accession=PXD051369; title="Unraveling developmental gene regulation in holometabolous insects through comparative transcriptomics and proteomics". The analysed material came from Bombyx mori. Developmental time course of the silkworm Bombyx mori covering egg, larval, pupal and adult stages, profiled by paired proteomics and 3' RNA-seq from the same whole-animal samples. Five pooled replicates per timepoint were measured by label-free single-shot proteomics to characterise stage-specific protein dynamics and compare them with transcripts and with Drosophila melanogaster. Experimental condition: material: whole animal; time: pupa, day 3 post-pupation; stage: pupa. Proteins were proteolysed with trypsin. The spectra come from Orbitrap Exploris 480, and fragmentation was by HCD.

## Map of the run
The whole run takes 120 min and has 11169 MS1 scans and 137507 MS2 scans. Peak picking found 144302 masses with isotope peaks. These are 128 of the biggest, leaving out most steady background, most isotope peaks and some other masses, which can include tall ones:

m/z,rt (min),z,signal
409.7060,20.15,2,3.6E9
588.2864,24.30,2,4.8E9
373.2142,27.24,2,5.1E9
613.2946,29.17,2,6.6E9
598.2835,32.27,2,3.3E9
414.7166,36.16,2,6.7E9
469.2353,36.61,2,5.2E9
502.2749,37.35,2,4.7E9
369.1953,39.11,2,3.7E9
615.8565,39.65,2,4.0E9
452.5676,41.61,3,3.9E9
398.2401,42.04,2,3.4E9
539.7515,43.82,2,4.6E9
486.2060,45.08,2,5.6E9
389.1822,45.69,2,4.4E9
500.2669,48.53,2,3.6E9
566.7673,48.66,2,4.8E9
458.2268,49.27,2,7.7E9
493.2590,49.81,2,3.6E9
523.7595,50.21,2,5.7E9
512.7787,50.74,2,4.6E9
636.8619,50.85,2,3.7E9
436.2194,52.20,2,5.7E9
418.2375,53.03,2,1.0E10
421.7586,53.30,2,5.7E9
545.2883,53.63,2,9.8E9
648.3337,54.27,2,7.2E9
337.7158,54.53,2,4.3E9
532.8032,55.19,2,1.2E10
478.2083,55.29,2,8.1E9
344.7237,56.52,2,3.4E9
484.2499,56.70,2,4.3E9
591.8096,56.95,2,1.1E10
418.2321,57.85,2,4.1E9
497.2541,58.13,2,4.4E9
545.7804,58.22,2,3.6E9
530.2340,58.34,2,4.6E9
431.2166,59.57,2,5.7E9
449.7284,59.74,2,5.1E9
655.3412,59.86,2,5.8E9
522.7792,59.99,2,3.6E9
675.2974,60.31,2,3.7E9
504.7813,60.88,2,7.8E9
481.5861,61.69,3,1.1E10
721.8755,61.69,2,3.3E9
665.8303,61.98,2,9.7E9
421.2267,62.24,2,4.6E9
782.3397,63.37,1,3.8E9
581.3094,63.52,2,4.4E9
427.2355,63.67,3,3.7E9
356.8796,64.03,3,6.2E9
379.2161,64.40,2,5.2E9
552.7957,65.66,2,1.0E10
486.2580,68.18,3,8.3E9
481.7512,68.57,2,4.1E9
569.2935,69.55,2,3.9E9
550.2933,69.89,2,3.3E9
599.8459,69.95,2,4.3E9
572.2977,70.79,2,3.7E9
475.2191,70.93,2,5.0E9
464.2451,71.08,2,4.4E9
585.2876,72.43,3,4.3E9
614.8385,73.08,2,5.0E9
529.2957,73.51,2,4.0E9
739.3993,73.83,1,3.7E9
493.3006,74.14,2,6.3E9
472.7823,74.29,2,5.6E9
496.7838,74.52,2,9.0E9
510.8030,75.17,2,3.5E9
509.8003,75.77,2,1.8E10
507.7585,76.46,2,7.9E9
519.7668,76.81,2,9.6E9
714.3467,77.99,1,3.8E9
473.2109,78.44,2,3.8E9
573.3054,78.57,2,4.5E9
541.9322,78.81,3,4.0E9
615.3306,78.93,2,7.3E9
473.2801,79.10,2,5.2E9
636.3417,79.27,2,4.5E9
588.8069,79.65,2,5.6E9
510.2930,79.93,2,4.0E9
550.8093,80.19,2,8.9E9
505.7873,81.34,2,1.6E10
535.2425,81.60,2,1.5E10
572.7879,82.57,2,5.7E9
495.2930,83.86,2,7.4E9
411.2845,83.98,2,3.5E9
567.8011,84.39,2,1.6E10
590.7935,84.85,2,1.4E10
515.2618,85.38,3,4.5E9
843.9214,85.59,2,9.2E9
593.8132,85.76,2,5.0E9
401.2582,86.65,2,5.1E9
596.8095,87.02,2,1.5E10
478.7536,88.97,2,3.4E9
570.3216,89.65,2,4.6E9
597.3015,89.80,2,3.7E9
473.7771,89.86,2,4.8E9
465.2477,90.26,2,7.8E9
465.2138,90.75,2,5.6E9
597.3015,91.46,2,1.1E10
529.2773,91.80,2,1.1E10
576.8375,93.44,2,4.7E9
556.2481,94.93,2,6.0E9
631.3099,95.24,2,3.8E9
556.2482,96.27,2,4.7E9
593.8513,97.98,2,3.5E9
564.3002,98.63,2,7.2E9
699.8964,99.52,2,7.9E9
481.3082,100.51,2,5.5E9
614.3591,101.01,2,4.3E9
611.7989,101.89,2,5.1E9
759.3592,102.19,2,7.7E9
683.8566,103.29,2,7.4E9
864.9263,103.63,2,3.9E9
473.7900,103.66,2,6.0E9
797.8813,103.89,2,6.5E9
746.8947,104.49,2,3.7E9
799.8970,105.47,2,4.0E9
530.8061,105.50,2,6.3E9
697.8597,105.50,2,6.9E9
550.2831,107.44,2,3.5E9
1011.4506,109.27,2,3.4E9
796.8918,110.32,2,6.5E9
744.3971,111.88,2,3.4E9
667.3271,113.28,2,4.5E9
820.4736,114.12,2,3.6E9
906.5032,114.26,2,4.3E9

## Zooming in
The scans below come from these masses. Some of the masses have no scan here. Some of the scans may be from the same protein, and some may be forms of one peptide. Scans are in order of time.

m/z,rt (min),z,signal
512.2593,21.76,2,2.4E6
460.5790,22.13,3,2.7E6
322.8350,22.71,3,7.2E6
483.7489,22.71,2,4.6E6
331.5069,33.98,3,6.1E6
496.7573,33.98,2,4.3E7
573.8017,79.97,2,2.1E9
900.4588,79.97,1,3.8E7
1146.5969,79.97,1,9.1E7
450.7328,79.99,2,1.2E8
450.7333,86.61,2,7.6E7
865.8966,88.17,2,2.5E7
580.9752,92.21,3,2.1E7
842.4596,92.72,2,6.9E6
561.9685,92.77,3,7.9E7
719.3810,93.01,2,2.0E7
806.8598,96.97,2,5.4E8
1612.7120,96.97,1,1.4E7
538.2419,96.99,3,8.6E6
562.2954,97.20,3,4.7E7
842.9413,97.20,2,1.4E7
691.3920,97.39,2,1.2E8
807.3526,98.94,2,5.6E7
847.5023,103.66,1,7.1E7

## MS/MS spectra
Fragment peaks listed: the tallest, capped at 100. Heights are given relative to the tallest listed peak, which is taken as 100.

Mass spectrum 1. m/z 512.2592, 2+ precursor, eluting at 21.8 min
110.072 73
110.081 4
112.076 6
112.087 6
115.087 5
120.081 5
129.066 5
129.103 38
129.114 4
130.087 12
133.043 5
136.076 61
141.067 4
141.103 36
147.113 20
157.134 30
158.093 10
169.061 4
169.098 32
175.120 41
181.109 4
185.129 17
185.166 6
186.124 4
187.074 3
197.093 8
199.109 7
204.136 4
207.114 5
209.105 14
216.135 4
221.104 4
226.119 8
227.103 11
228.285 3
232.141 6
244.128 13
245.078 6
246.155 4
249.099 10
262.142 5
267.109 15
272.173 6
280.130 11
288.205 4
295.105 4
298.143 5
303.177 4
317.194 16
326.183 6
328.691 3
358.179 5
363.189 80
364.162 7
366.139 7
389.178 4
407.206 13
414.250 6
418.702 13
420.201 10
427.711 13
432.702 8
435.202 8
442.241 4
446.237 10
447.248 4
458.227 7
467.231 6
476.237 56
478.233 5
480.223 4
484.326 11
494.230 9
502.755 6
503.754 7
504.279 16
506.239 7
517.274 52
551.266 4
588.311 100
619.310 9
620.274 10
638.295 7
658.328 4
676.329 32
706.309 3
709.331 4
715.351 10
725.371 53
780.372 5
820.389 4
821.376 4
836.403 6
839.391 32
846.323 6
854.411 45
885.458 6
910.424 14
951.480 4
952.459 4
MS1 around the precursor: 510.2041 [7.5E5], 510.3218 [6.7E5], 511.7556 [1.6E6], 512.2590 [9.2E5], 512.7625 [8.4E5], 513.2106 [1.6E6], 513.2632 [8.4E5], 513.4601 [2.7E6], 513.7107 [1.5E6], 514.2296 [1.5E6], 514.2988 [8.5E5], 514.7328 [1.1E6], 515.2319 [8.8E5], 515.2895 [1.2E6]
Rank 1: LAYGDGK[Carbamidomethyl]DK, 75%; else none of these, 25%
Assignments:
m/z 129.103: y1-H2O
m/z 130.087: y1-NH3
m/z 136.076: Imm-Y
m/z 147.113: y1
m/z 157.134: a2
m/z 185.129: b2
m/z 244.128: y2-H2O
m/z 262.142: y2
m/z 420.201: y7++
m/z 503.754: precursor-NH3++
m/z 504.279: y4
m/z 619.310: y5
m/z 658.328: y6-H2O
m/z 676.329: y6
m/z 821.376: y7-H2O
m/z 839.391: y7
m/z 910.424: y8

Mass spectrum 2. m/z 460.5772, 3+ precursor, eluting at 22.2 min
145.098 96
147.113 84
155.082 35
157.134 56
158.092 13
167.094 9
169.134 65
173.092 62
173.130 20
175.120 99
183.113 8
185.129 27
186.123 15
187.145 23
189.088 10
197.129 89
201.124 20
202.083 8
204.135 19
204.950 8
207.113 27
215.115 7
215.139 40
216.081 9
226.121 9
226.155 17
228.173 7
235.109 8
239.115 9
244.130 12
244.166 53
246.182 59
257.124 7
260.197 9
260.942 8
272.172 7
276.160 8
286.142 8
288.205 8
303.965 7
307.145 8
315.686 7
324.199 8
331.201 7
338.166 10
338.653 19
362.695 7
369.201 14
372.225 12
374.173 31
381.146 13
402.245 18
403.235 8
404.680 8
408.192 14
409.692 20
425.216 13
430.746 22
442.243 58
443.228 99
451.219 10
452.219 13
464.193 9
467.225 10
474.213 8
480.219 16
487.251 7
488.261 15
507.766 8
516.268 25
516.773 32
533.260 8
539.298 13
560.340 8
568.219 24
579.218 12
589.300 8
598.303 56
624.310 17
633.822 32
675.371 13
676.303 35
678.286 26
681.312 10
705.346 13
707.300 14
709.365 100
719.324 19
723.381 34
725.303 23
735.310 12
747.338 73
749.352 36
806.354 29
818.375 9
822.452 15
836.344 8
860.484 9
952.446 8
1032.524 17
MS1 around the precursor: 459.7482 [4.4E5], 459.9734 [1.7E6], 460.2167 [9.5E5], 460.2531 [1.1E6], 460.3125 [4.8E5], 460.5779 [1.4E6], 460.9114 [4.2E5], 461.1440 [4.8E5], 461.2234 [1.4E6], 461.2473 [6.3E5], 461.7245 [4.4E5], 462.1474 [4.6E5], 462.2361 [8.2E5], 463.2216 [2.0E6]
Rank 1: LAYGDGKDKTSPK, 99%
Assignments:
m/z 147.113: y1
m/z 157.134: a2
m/z 185.129: b2
m/z 226.155: y2-H2O
m/z 244.166: y2
m/z 286.142: internal-TSP
m/z 331.201: y3
m/z 372.225: internal-KDK
m/z 430.746: y8++
m/z 488.261: y9++
m/z 507.766: y10-H2O++
m/z 516.268: b10-H2O++
m/z 516.773: y10++
m/z 560.340: y5
m/z 589.300: y11-H2O++
m/z 598.303: y11++
m/z 633.822: y12++
m/z 675.371: y6
m/z 860.484: y8
m/z 1032.524: y10

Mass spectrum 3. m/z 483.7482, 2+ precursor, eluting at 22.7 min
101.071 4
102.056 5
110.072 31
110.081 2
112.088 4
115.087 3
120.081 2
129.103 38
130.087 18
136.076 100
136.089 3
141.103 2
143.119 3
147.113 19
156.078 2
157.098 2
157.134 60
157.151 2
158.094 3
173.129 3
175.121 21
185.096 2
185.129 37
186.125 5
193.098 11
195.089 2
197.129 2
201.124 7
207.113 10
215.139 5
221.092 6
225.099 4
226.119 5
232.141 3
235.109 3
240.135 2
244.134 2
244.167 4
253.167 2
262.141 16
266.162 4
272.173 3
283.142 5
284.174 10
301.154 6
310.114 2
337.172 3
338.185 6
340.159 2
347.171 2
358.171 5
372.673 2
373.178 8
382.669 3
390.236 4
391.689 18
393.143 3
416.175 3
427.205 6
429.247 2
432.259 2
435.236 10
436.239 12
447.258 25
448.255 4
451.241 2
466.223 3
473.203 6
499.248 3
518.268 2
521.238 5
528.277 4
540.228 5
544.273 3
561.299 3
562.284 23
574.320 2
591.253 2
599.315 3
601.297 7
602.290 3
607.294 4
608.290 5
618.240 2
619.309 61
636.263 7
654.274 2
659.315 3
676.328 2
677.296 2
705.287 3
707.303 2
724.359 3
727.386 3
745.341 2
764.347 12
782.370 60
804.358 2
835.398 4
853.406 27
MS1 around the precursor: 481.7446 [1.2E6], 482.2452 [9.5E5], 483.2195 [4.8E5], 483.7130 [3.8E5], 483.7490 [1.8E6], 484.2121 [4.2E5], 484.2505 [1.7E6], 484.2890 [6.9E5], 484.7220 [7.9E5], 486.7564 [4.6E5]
Relative to scan 2, the neutral mass is about 413.23 Da lighter. The peaks in common include scan 2's b2 and y1. Shifted by that mass, divided by the ion's charge: that scan's y6 to 262.141 (y2 here), y8 to 447.258 (y4 here), y10 to 619.309 (y6 here), y11++ to 391.689 (y7++ here), y12++ to 427.205 (y8++ here).
Rank 1: LAYGDGKDK, 99%
Assignments:
m/z 129.103: y1-H2O
m/z 130.087: y1-NH3
m/z 136.076: Imm-Y
m/z 147.113: y1
m/z 157.134: a2
m/z 185.129: b2
m/z 186.125: internal-GK
m/z 193.098: internal-YG-CO
m/z 207.113: internal-AY-CO
m/z 221.092: internal-YG
m/z 235.109: internal-AY
m/z 262.141: y2
m/z 301.154: y6-H2O++
m/z 358.171: internal-GDGK
m/z 390.236: y3
m/z 391.689: y7++
m/z 393.143: internal-YGDG
m/z 416.175: internal-DGKD
m/z 427.205: y8++
m/z 429.247: y4-H2O
m/z 447.258: y4
m/z 544.273: y5-H2O
m/z 562.284: y5
m/z 601.297: y6-H2O
m/z 619.309: y6
m/z 782.370: y7
m/z 835.398: y8-H2O
m/z 853.406: y8
Probable co-eluting peptide: LREEAQYEKER/3 at m/z 484.25, with y1 175.121, y3 432.259, b4 528.277, y4 561.299, b5 599.315

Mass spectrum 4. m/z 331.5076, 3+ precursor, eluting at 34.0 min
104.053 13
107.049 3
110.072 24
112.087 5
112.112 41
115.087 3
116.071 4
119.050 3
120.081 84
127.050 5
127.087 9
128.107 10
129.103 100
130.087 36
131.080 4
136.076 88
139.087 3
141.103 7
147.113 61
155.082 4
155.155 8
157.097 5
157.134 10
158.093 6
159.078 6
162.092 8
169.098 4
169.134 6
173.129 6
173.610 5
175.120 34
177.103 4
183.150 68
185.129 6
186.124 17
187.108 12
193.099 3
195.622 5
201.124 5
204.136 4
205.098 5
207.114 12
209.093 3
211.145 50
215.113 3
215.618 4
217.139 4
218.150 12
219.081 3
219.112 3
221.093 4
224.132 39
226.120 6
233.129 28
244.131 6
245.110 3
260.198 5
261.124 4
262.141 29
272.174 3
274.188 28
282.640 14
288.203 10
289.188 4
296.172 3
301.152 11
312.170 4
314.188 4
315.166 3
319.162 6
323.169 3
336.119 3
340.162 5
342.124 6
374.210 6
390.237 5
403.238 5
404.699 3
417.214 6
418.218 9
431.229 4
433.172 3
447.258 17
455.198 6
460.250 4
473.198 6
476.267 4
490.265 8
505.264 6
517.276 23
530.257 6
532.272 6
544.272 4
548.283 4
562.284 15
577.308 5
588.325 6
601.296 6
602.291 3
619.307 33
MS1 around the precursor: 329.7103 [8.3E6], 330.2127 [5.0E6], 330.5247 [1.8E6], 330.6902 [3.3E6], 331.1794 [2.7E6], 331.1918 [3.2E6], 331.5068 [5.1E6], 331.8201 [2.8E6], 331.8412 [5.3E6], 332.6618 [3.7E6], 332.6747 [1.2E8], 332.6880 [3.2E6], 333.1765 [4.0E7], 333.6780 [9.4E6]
Against scan 3, this peptide measures about 26.02 Da heavier. Shared peaks include scan 3's y1, y2, y3, y4, y5 and y6. Moved by the same mass: that scan's b2 to 211.145.
Rank 1: [Delta:H(2)C(2)]-LAYGDGKDK, 85%; else none of these, 15%
Assignments:
m/z 112.112: a1
m/z 129.103: y1-H2O
m/z 130.087: y1-NH3
m/z 136.076: Imm-Y
m/z 147.113: y1
m/z 183.150: a2
m/z 186.124: internal-GK
m/z 187.108: y3-NH3++
m/z 193.099: internal-YG-CO
m/z 195.622: y3++
m/z 211.145: b2
m/z 215.618: y4-NH3++
m/z 221.093: internal-YG
m/z 224.132: y4++
m/z 244.131: y2-H2O
m/z 262.141: y2
m/z 301.152: y6-H2O++
m/z 336.119: internal-YGD
m/z 374.210: b3
m/z 390.237: y3
m/z 403.238: a4
m/z 431.229: b4
m/z 447.258: y4
m/z 544.272: y5-H2O
m/z 562.284: y5
m/z 601.296: y6-H2O
m/z 619.307: y6

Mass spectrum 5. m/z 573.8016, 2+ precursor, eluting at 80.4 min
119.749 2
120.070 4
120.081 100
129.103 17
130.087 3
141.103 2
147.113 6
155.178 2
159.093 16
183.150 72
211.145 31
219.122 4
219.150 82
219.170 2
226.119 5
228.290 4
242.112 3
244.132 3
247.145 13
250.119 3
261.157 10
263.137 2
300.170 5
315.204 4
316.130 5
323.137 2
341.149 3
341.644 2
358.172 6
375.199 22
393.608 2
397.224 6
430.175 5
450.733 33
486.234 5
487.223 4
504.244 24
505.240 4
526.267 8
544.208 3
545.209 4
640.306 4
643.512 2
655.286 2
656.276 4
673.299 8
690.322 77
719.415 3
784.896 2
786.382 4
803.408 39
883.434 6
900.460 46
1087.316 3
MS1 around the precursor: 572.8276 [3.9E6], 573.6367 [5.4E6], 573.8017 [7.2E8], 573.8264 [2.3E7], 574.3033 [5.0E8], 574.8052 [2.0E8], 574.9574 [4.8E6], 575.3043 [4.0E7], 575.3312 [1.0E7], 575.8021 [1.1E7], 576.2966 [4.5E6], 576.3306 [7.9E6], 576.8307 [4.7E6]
Rank 1: FVPLWENNK, 99%
Assignments:
m/z 120.081: Imm-F
m/z 129.103: y1-H2O
m/z 130.087: y1-NH3
m/z 147.113: y1
m/z 159.093: Imm-W
m/z 183.150: internal-PL-CO
m/z 211.145: internal-PL
m/z 219.150: a2
m/z 244.132: y2-NH3
m/z 247.145: b2
m/z 261.157: y2
m/z 300.170: internal-LW
m/z 316.130: internal-WE
m/z 358.172: y3-NH3
m/z 375.199: y3
m/z 397.224: internal-PLW
m/z 430.175: internal-WEN
m/z 450.733: y7++
m/z 486.234: y4-H2O
m/z 504.244: y4
m/z 526.267: internal-PLWE
m/z 640.306: internal-PLWEN
m/z 673.299: y5-NH3
m/z 690.322: y5
m/z 786.382: y6-NH3
m/z 803.408: y6
m/z 883.434: y7-NH3
m/z 900.460: y7

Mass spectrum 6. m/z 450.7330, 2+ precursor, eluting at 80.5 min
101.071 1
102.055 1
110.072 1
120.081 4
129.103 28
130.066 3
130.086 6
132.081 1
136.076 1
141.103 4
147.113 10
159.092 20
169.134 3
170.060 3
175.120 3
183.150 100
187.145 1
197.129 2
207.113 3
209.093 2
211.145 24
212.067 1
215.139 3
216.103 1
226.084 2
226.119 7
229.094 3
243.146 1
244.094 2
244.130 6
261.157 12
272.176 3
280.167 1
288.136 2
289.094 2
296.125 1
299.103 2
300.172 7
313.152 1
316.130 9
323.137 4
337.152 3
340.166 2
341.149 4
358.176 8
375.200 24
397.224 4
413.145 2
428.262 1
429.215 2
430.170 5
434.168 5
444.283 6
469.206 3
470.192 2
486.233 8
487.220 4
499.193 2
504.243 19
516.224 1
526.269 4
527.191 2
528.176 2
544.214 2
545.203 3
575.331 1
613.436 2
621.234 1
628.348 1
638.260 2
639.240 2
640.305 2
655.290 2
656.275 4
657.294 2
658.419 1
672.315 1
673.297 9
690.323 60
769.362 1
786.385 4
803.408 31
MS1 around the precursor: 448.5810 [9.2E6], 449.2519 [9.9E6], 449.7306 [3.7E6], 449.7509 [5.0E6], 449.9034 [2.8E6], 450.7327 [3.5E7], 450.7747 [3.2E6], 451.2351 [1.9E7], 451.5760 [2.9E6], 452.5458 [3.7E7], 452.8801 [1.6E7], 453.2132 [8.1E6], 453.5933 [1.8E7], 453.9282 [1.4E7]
Compared with scan 5, the neutral mass is about 246.14 Da lighter. The peaks in common include that scan's y1, y2, y3, y4, y5 and y6.
Rank 1: PLWENNK, 90%; else PIWENNK, 10%
These differ only by I and L, which have the same mass.
Assignments (best match):
m/z 102.055: Imm-E
m/z 129.103: y1-H2O
m/z 130.086: y1-NH3
m/z 147.113: y1
m/z 159.092: Imm-W
m/z 183.150: a2
m/z 211.145: b2
m/z 226.084: internal-EN-H2O
m/z 229.094: internal-NN
m/z 243.146: y2-H2O
m/z 244.094: internal-EN
m/z 244.130: y2-NH3
m/z 261.157: y2
m/z 272.176: internal-LW-CO
m/z 288.136: internal-WE-CO
m/z 300.172: internal-LW
m/z 316.130: internal-WE
m/z 337.152: y5-NH3++
m/z 358.176: y3-NH3
m/z 375.200: y3
m/z 397.224: b3
m/z 429.215: internal-LWE
m/z 430.170: internal-WEN
m/z 486.233: y4-H2O
m/z 487.220: y4-NH3
m/z 504.243: y4
m/z 526.269: b4
m/z 544.214: internal-WENN
m/z 640.305: b5
m/z 672.315: y5-H2O
m/z 673.297: y5-NH3
m/z 690.323: y5
m/z 786.385: y6-NH3
m/z 803.408: y6

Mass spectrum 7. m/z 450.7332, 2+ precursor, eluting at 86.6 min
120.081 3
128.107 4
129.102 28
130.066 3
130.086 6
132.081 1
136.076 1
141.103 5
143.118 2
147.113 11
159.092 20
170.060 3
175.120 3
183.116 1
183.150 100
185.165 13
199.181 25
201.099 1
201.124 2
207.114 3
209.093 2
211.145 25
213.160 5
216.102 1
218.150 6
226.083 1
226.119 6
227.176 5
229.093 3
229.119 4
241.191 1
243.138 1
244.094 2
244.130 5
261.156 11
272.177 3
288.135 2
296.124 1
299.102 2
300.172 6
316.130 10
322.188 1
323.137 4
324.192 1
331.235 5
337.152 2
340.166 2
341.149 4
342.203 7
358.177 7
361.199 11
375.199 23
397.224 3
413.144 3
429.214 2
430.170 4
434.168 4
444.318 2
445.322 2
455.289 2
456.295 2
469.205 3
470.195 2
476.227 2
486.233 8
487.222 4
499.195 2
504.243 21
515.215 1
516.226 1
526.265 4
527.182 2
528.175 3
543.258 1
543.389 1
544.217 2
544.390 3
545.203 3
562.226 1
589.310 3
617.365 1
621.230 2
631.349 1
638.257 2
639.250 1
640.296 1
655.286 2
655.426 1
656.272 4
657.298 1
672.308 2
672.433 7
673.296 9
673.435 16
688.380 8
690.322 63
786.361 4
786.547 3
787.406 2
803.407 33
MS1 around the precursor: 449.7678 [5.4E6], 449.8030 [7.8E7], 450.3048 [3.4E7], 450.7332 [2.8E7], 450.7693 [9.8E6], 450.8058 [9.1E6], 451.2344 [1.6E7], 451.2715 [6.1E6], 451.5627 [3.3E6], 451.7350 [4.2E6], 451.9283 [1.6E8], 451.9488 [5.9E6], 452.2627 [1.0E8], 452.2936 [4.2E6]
Same precursor as scan 6, but 6 min later. Shared peaks include that scan's b3, b4, y1, y2, y3, y4, y5 and y6.
Rank 1: PLWENNK, 90%; else PIWENNK, 10%
These differ only by I and L, which have the same mass.
Assignments (best match):
m/z 129.102: y1-H2O
m/z 130.086: y1-NH3
m/z 147.113: y1
m/z 159.092: Imm-W
m/z 183.150: a2
m/z 201.099: internal-NN-CO
m/z 211.145: b2
m/z 226.083: internal-EN-H2O
m/z 229.093: internal-NN
m/z 244.094: internal-EN
m/z 244.130: y2-NH3
m/z 261.156: y2
m/z 272.177: internal-LW-CO
m/z 288.135: internal-WE-CO
m/z 300.172: internal-LW
m/z 316.130: internal-WE
m/z 337.152: y5-NH3++
m/z 358.177: y3-NH3
m/z 375.199: y3
m/z 397.224: b3
m/z 429.214: internal-LWE
m/z 430.170: internal-WEN
m/z 486.233: y4-H2O
m/z 504.243: y4
m/z 526.265: b4
m/z 543.258: internal-LWEN
m/z 544.217: internal-WENN
m/z 672.308: y5-H2O
m/z 673.296: y5-NH3
m/z 690.322: y5
m/z 803.407: y6

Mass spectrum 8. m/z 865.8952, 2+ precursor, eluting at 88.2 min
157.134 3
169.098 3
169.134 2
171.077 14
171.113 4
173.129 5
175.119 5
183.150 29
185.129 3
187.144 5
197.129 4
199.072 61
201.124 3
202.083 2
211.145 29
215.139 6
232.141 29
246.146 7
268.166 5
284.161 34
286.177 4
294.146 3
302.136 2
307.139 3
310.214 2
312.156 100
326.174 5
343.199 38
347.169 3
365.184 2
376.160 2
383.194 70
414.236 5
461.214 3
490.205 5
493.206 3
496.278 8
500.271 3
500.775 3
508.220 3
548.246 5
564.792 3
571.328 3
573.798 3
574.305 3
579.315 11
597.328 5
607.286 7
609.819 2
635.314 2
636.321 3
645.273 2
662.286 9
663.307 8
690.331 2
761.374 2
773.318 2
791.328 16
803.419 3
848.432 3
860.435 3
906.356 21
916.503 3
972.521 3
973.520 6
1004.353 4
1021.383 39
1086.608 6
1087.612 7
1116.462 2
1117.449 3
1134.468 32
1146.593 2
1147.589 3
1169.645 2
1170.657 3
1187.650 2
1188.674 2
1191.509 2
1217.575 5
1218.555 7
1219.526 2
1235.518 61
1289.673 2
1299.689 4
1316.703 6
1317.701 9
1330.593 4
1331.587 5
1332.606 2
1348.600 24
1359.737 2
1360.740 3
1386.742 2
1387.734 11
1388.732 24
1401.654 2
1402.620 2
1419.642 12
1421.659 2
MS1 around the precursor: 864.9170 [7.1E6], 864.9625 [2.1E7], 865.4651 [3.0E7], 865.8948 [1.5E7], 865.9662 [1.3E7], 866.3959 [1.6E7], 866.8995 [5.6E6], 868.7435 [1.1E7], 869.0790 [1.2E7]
Rank 1: [Delta:H(2)C(2)]-DGLALTLDDENSNDGR, 85%; else none of these, 15%
Assignments:
m/z 157.134: internal-LA-CO
m/z 171.077: a2
m/z 171.113: internal-GL
m/z 175.119: y1
m/z 185.129: internal-LA
m/z 187.144: internal-LT-CO
m/z 197.129: internal-LT-H2O
m/z 199.072: b2
m/z 202.083: internal-NS
m/z 215.139: internal-LT
m/z 232.141: y2
m/z 268.166: internal-ALT-H2O
m/z 284.161: a3
m/z 286.177: internal-ALT
m/z 294.146: b3-H2O
m/z 312.156: b3
m/z 347.169: y3
m/z 365.184: b4-H2O
m/z 383.194: b4
m/z 461.214: y4
m/z 496.278: b5
m/z 548.246: y5
m/z 579.315: b6-H2O
m/z 597.328: b6
m/z 662.286: y6
m/z 773.318: y7-H2O
m/z 791.328: y7
m/z 906.356: y8
m/z 1004.353: y9-NH3
m/z 1021.383: y9
m/z 1116.462: y10-H2O
m/z 1117.449: y10-NH3
m/z 1134.468: y10
m/z 1235.518: y11
m/z 1330.593: y12-H2O
m/z 1331.587: y12-H2O isotope
m/z 1348.600: y12
m/z 1402.620: y13-NH3
m/z 1419.642: y13

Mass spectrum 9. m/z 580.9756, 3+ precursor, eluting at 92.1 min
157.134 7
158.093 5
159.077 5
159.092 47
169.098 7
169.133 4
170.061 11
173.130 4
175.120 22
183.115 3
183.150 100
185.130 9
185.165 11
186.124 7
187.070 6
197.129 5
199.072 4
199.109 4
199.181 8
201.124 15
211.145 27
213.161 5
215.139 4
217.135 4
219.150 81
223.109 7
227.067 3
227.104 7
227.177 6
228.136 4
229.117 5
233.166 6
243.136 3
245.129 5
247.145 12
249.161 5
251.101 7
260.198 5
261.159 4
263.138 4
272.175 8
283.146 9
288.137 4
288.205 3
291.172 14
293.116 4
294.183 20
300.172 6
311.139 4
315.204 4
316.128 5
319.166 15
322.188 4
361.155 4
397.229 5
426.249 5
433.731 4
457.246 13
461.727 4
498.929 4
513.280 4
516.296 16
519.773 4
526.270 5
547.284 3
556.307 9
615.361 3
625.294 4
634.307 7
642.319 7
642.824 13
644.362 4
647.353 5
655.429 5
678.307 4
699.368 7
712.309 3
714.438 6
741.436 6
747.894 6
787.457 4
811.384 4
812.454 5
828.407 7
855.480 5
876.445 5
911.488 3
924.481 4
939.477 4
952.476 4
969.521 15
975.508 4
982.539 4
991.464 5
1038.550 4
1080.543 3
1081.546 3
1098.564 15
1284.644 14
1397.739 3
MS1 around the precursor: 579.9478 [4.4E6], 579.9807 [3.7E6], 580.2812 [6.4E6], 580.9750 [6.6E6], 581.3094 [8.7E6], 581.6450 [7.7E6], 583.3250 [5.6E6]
Compared with scan 5, the neutral mass is about 594.32 Da heavier. Shared peaks include scan 5's b2. Shifted by that mass: scan 5's y1 to 741.436 (y5 here), y2 to 855.480 (y6 here), y3 to 969.521 (y7 here), y4 to 1098.564 (y8 here), y5 to 1284.644 (y9 here).
Rank 1: FVPLWENNK[Carbamidomethyl]VYFK, 75%; else none of these, 25%
Assignments:
m/z 159.092: Imm-W
m/z 219.150: a2
m/z 247.145: b2
m/z 294.183: y2
m/z 457.246: y3
m/z 498.929: y11+++
m/z 513.280: internal-NNK[Carbamidomethyl]V
m/z 526.270: internal-PLWE
m/z 634.307: y9-NH3++
m/z 642.824: y9++
m/z 699.368: y10++
m/z 741.436: y5
m/z 747.894: y11++
m/z 855.480: y6
m/z 969.521: y7
m/z 1080.543: y8-H2O
m/z 1081.546: y8-NH3
m/z 1098.564: y8
m/z 1284.644: y9
m/z 1397.739: y10

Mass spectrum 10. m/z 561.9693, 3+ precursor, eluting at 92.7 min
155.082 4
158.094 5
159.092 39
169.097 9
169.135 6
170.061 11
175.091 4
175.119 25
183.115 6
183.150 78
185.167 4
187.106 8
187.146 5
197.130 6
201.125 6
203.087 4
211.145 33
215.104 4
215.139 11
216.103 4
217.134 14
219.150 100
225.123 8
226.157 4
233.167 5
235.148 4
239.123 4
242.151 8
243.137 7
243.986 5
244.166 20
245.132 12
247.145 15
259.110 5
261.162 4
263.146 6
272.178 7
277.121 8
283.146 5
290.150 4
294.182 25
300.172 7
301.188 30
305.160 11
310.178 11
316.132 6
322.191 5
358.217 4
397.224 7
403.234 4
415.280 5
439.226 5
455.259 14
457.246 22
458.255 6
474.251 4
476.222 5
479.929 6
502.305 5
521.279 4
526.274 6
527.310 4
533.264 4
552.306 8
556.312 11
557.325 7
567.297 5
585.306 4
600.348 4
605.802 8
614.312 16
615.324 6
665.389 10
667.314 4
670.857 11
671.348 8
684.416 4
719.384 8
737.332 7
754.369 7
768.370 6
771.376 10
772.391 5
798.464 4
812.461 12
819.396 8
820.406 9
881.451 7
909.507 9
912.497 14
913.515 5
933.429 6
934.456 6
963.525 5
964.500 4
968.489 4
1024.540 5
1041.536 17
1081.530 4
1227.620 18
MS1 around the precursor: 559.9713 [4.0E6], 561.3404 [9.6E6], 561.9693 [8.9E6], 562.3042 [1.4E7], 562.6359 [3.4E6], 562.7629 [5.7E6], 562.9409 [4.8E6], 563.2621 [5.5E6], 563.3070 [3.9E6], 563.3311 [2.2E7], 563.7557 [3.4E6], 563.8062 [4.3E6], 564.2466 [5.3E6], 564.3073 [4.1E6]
Against scan 5, this peptide measures about 537.30 Da heavier. Recurring here: that scan's b2. Moved by the same mass: that scan's y1 to 684.416 (y5 here), y2 to 798.464 (y6 here), y3 to 912.497 (y7 here), y4 to 1041.536 (y8 here), y5 to 1227.620 (y9 here).
Rank 1: FVPLWENNKVYFK, 99%
Assignments:
m/z 159.092: Imm-W
m/z 219.150: a2
m/z 247.145: b2
m/z 294.182: y2
m/z 397.224: internal-PLW
m/z 457.246: y3
m/z 521.279: y8++
m/z 556.312: y4
m/z 605.802: y9-NH3++
m/z 614.312: y9++
m/z 670.857: y10++
m/z 684.416: y5
m/z 719.384: y11++
m/z 772.391: b6
m/z 798.464: y6
m/z 912.497: y7
m/z 1041.536: y8
m/z 1227.620: y9

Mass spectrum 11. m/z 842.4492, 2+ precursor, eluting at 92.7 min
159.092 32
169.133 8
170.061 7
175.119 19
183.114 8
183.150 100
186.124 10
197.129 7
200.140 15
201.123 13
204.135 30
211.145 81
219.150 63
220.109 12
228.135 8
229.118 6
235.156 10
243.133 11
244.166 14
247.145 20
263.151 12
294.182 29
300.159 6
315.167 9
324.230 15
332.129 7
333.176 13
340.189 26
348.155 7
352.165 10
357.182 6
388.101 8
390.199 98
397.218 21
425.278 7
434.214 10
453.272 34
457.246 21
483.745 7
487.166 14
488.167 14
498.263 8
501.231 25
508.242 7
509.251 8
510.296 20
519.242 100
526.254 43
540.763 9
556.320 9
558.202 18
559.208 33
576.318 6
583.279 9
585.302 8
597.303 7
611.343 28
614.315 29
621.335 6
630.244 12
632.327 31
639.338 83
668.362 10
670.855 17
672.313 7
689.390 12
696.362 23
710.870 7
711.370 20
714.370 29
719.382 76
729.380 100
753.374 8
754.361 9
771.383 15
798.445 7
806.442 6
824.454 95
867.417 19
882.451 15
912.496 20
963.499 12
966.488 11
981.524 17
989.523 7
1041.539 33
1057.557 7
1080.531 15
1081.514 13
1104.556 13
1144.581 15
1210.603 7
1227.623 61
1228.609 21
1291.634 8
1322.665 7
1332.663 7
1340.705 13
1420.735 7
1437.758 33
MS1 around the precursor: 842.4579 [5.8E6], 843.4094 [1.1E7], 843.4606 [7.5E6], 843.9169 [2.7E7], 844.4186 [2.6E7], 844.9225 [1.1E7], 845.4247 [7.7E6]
Same neutral mass as scan 10, in a different charge state and at about the same time. Shared peaks include scan 10's y3, y4, y7, y8, y9, y9++, y10++ and y11++.
Rank 1: FVPLWENNKVYFK, 99%
Assignments:
m/z 159.092: Imm-W
m/z 219.150: a2
m/z 247.145: b2
m/z 294.182: y2
m/z 457.246: y3
m/z 556.320: y4
m/z 614.315: y9++
m/z 670.855: y10++
m/z 710.870: y11-NH3++
m/z 719.382: y11++
m/z 912.496: y7
m/z 1041.539: y8
m/z 1227.623: y9
m/z 1340.705: y10
m/z 1420.735: y11-NH3
m/z 1437.758: y11

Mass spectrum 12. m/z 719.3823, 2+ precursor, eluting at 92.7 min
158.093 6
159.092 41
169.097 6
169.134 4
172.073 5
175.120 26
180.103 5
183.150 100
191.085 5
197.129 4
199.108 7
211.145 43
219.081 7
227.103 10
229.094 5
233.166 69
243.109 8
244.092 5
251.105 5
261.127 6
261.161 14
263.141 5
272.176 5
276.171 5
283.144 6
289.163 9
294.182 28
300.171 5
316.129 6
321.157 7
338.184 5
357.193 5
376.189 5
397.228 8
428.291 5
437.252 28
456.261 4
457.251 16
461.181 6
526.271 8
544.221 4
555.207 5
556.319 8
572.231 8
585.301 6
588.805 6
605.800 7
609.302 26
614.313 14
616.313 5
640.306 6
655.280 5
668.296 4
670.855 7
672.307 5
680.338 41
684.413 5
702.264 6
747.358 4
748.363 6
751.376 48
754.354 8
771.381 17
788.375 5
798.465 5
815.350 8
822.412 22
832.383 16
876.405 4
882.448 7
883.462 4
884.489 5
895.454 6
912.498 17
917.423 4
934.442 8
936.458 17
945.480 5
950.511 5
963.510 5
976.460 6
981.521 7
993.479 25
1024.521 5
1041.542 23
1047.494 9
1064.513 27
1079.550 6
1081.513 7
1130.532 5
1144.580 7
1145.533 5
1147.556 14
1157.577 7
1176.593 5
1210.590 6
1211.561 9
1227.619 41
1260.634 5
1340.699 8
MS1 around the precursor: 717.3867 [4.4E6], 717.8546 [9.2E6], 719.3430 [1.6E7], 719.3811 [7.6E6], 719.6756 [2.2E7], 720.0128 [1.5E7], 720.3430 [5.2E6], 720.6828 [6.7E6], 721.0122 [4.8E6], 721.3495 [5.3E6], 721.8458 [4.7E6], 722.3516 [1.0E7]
Relative to scan 11, the neutral mass is about 246.13 Da lighter. Recurring here: scan 11's y3, y4, y7, y8, y9, y9++, y10 and y10++.
Rank 1: PLWENNKVYFK, 99%
Assignments:
m/z 159.092: Imm-W
m/z 183.150: a2
m/z 211.145: b2
m/z 276.171: y2-H2O
m/z 294.182: y2
m/z 397.228: b3
m/z 456.261: internal-NNKV
m/z 457.251: y3
m/z 526.271: b4
m/z 544.221: internal-WENN
m/z 556.319: y4
m/z 605.800: y9-NH3++
m/z 614.313: y9++
m/z 640.306: b5
m/z 670.855: y10++
m/z 684.413: y5
m/z 754.354: b6
m/z 798.465: y6
m/z 882.448: b7
m/z 912.498: y7
m/z 963.510: b8-H2O
m/z 981.521: b8
m/z 1024.521: y8-NH3
m/z 1041.542: y8
m/z 1144.580: b9
m/z 1210.590: y9-NH3
m/z 1227.619: y9
m/z 1340.699: y10

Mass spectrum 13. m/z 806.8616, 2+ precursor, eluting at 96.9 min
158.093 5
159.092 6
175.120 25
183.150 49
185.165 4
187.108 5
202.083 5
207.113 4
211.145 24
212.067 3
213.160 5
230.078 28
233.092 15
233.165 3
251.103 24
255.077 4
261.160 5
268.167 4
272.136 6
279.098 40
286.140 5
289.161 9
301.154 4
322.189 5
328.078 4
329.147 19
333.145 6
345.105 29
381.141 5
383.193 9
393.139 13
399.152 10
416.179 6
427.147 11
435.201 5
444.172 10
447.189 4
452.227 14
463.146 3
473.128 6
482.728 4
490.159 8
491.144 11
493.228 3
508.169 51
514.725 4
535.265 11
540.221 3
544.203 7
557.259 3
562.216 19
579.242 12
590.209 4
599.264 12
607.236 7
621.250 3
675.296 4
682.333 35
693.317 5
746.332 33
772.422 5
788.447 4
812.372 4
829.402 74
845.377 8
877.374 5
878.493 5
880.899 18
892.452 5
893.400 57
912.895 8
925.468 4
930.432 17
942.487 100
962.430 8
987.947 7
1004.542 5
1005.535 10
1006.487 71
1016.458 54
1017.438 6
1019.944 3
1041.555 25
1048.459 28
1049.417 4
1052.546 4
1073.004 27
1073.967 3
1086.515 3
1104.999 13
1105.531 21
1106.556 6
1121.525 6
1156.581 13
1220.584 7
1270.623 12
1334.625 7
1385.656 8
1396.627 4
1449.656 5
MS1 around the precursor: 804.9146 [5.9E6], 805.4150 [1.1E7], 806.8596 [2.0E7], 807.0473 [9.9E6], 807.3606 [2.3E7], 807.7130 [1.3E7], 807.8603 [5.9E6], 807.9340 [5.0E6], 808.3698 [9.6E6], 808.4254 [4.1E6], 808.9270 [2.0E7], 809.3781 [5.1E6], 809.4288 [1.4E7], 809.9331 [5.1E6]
Rank 1: YDNDVLFFM[Oxidation]YNR, 99%
Assignments:
m/z 158.093: y1-NH3
m/z 175.120: y1
m/z 251.103: a2
m/z 272.136: y2-NH3
m/z 279.098: b2
m/z 289.161: y2
m/z 329.147: internal-NDV
m/z 345.105: internal-DND
m/z 393.139: b3
m/z 435.201: y3-NH3
m/z 444.172: internal-DNDV
m/z 452.227: y3
m/z 490.159: b4-H2O
m/z 491.144: b4-NH3
m/z 508.169: b4
m/z 535.265: y4-CH4SO
m/z 579.242: a5
m/z 590.209: b5-NH3
m/z 599.264: y4
m/z 607.236: b5
m/z 682.333: y5-CH4SO
m/z 746.332: y5
m/z 829.402: y6-CH4SO
m/z 893.400: y6
m/z 942.487: y7-CH4SO
m/z 1006.487: y7
m/z 1041.555: y8-CH4SO
m/z 1156.581: y9-CH4SO
m/z 1220.584: y9
m/z 1270.623: y10-CH4SO
m/z 1334.625: y10
m/z 1385.656: y11-CH4SO
m/z 1449.656: y11

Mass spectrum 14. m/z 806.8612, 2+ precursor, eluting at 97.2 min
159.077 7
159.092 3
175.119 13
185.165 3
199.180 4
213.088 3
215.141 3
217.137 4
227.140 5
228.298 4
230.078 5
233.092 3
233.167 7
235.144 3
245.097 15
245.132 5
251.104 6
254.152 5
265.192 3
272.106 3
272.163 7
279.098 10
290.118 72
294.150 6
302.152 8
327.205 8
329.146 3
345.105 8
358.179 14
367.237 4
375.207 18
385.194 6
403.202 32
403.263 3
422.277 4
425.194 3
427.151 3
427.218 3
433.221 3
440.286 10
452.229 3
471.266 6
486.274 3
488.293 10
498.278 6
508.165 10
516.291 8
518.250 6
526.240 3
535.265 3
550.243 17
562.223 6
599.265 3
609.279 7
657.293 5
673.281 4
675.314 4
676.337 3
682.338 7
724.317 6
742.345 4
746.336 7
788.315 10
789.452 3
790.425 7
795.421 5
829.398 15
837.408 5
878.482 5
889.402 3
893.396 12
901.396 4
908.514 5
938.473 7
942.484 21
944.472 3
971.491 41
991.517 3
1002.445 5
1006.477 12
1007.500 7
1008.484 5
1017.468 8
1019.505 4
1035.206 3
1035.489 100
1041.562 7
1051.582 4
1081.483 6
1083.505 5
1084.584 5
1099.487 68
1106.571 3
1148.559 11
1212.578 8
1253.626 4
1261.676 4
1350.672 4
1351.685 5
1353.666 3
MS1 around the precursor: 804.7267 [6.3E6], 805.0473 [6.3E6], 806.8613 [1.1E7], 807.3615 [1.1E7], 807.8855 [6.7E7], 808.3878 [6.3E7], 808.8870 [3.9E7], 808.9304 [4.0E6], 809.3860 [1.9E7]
The same precursor as scan 13 and at about the same time. Shared peaks include scan 13's b2, b4, y1, y3, y4, y5, y6 and y7.
Rank 1: YDNDVLFFM[Oxidation]YNR, 90%
Assignments:
m/z 175.119: y1
m/z 251.104: a2
m/z 279.098: b2
m/z 452.229: y3
m/z 508.165: b4
m/z 535.265: y4-CH4SO
m/z 599.265: y4
m/z 746.336: y5
m/z 829.398: y6-CH4SO
m/z 893.396: y6
m/z 942.484: y7-CH4SO
m/z 1006.477: y7

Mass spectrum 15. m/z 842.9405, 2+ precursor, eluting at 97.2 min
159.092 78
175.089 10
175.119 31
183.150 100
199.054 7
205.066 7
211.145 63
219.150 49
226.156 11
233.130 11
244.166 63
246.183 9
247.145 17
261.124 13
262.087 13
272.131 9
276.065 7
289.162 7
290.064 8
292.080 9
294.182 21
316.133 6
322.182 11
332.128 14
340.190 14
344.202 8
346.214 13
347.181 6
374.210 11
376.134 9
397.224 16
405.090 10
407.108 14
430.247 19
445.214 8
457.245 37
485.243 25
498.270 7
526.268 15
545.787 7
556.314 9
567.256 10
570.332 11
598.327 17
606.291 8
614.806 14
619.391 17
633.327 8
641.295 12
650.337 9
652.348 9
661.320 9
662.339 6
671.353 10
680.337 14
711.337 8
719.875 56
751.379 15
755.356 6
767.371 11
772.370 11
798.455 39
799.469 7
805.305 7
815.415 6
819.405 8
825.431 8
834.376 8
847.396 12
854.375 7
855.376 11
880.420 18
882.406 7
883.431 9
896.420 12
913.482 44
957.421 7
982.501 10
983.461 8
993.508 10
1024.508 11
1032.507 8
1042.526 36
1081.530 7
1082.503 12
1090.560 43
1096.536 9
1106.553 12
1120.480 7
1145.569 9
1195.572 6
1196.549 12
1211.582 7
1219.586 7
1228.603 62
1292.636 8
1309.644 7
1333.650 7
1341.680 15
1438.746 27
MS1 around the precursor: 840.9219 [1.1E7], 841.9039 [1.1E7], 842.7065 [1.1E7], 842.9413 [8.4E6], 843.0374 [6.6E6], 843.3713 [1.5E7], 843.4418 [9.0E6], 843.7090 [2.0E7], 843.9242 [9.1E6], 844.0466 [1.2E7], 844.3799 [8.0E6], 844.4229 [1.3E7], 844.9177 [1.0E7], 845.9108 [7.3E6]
Against scan 10, the neutral mass is about 0.98 Da heavier. The peaks in common include that scan's b2, y2, y3, y4 and y6. Moved by the same mass, divided by the ion's charge: scan 10's y7 to 913.482, y8 to 1042.526, y9 to 1228.603, y9++ to 614.806, y10++ to 671.353.
Rank 1: FVPLWEN[Deamidated]NKVYFK, 98%
Assignments:
m/z 159.092: Imm-W
m/z 219.150: a2
m/z 247.145: b2
m/z 294.182: y2
m/z 344.202: b3
m/z 397.224: internal-PLW
m/z 457.245: y3
m/z 526.268: internal-PLWE
m/z 556.314: y4
m/z 606.291: y9-NH3++
m/z 614.806: y9++
m/z 641.295: internal-PLWEN[Deamidated]
m/z 662.339: y10-H2O++
m/z 671.353: y10++
m/z 719.875: y11++
m/z 798.455: y6
m/z 913.482: y7
m/z 983.461: b8-H2O
m/z 1024.508: y8-H2O
m/z 1042.526: y8
m/z 1211.582: y9-NH3
m/z 1228.603: y9
m/z 1341.680: y10
m/z 1438.746: y11

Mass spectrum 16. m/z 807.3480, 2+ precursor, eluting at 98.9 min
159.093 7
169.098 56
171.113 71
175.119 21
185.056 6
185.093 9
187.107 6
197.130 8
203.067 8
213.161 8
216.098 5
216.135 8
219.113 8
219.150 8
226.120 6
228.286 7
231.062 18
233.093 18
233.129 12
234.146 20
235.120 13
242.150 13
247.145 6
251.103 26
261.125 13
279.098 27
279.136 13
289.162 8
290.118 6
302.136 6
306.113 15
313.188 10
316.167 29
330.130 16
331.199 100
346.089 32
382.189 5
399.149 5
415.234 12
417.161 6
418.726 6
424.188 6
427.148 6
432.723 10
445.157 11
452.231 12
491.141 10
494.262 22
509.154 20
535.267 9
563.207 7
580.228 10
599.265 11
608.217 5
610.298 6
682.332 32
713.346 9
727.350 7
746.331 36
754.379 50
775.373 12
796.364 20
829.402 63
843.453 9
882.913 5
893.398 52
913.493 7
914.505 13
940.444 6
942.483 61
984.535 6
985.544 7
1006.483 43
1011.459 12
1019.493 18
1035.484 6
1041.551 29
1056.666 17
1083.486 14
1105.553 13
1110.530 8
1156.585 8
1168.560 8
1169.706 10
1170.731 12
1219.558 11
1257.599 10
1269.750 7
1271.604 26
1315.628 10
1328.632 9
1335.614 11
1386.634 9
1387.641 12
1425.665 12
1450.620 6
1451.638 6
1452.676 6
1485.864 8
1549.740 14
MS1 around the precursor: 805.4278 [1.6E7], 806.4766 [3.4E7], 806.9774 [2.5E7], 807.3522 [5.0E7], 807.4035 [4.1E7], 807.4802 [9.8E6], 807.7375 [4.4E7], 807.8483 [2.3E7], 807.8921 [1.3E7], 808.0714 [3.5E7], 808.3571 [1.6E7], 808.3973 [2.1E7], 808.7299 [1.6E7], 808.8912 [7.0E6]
Relative to scan 13, this peptide measures about 0.97 Da heavier. The peaks in common include that scan's b2, y1, y2, y3, y4, y5, y6 and y7. Moved by the same mass: scan 13's b4 to 509.154, b5 to 608.217, y10 to 1335.614.
Rank 1: YDN[Deamidated]DVLFFM[Oxidation]YNR, 98%
Assignments:
m/z 175.119: y1
m/z 251.103: a2
m/z 279.098: b2
m/z 289.162: y2
m/z 452.231: y3
m/z 491.141: b4-H2O
m/z 509.154: b4
m/z 535.267: y4-CH4SO
m/z 580.228: a5
m/z 599.265: y4
m/z 608.217: b5
m/z 682.332: y5-CH4SO
m/z 746.331: y5
m/z 829.402: y6-CH4SO
m/z 893.398: y6
m/z 942.483: y7-CH4SO
m/z 1006.483: y7
m/z 1041.551: y8-CH4SO
m/z 1105.553: y8
m/z 1156.585: y9-CH4SO
m/z 1271.604: y10-CH4SO
m/z 1335.614: y10
m/z 1386.634: y11-CH4SO
m/z 1387.641: y11-CH4SO isotope

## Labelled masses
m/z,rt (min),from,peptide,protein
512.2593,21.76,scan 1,LAYGDGK[Carbamidomethyl]DK (uncertain),"30K protein 3 (H9B436), if the peptide is right"
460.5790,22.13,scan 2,LAYGDGKDKTSPK,30K protein 3 (H9B436)
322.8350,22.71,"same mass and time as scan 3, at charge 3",LAYGDGKDK,30K protein 3 (H9B436)
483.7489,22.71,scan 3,LAYGDGKDK,30K protein 3 (H9B436)
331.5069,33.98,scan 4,[Delta:H(2)C(2)]-LAYGDGKDK,30K protein 3 (H9B436)
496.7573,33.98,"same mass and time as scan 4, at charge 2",[Delta:H(2)C(2)]-LAYGDGKDK,30K protein 3 (H9B436)
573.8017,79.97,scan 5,FVPLWENNK,30K protein 3 (H9B436)
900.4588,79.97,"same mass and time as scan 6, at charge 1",PLWENNK,30K protein 3 (H9B436)
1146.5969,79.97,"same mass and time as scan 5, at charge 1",FVPLWENNK,30K protein 3 (H9B436)
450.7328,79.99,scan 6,PLWENNK,30K protein 3 (H9B436)
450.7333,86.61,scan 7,PLWENNK,30K protein 3 (H9B436)
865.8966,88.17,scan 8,[Delta:H(2)C(2)]-DGLALTLDDENSNDGR,30K protein 3 (H9B436)
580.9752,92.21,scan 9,FVPLWENNK[Carbamidomethyl]VYFK (uncertain),"30K protein 3 (H9B436), if the peptide is right"
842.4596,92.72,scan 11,FVPLWENNKVYFK,30K protein 3 (H9B436)
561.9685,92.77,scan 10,FVPLWENNKVYFK,30K protein 3 (H9B436)
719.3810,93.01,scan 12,PLWENNKVYFK,30K protein 3 (H9B436)
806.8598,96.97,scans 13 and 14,YDNDVLFFM[Oxidation]YNR,30K protein 3 (H9B436)
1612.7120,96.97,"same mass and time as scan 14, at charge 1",YDNDVLFFM[Oxidation]YNR,30K protein 3 (H9B436)
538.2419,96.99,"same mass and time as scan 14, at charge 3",YDNDVLFFM[Oxidation]YNR,30K protein 3 (H9B436)
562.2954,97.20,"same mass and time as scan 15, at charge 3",FVPLWEN[Deamidated]NKVYFK,30K protein 3 (H9B436)
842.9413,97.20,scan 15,FVPLWEN[Deamidated]NKVYFK,30K protein 3 (H9B436)
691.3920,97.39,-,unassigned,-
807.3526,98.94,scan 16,YDN[Deamidated]DVLFFM[Oxidation]YNR,30K protein 3 (H9B436)
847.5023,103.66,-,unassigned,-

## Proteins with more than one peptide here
- Scans 2, 3, 4, 5, 6, 7, 8, 10, 11, 12, 13, 14, 15 and 16: 8 peptides of 30K protein 3 (H9B436). These scans cover residues 114-142, 147-159 and 203-214 of its 255 residues. Scans 1 and 9 may belong here too.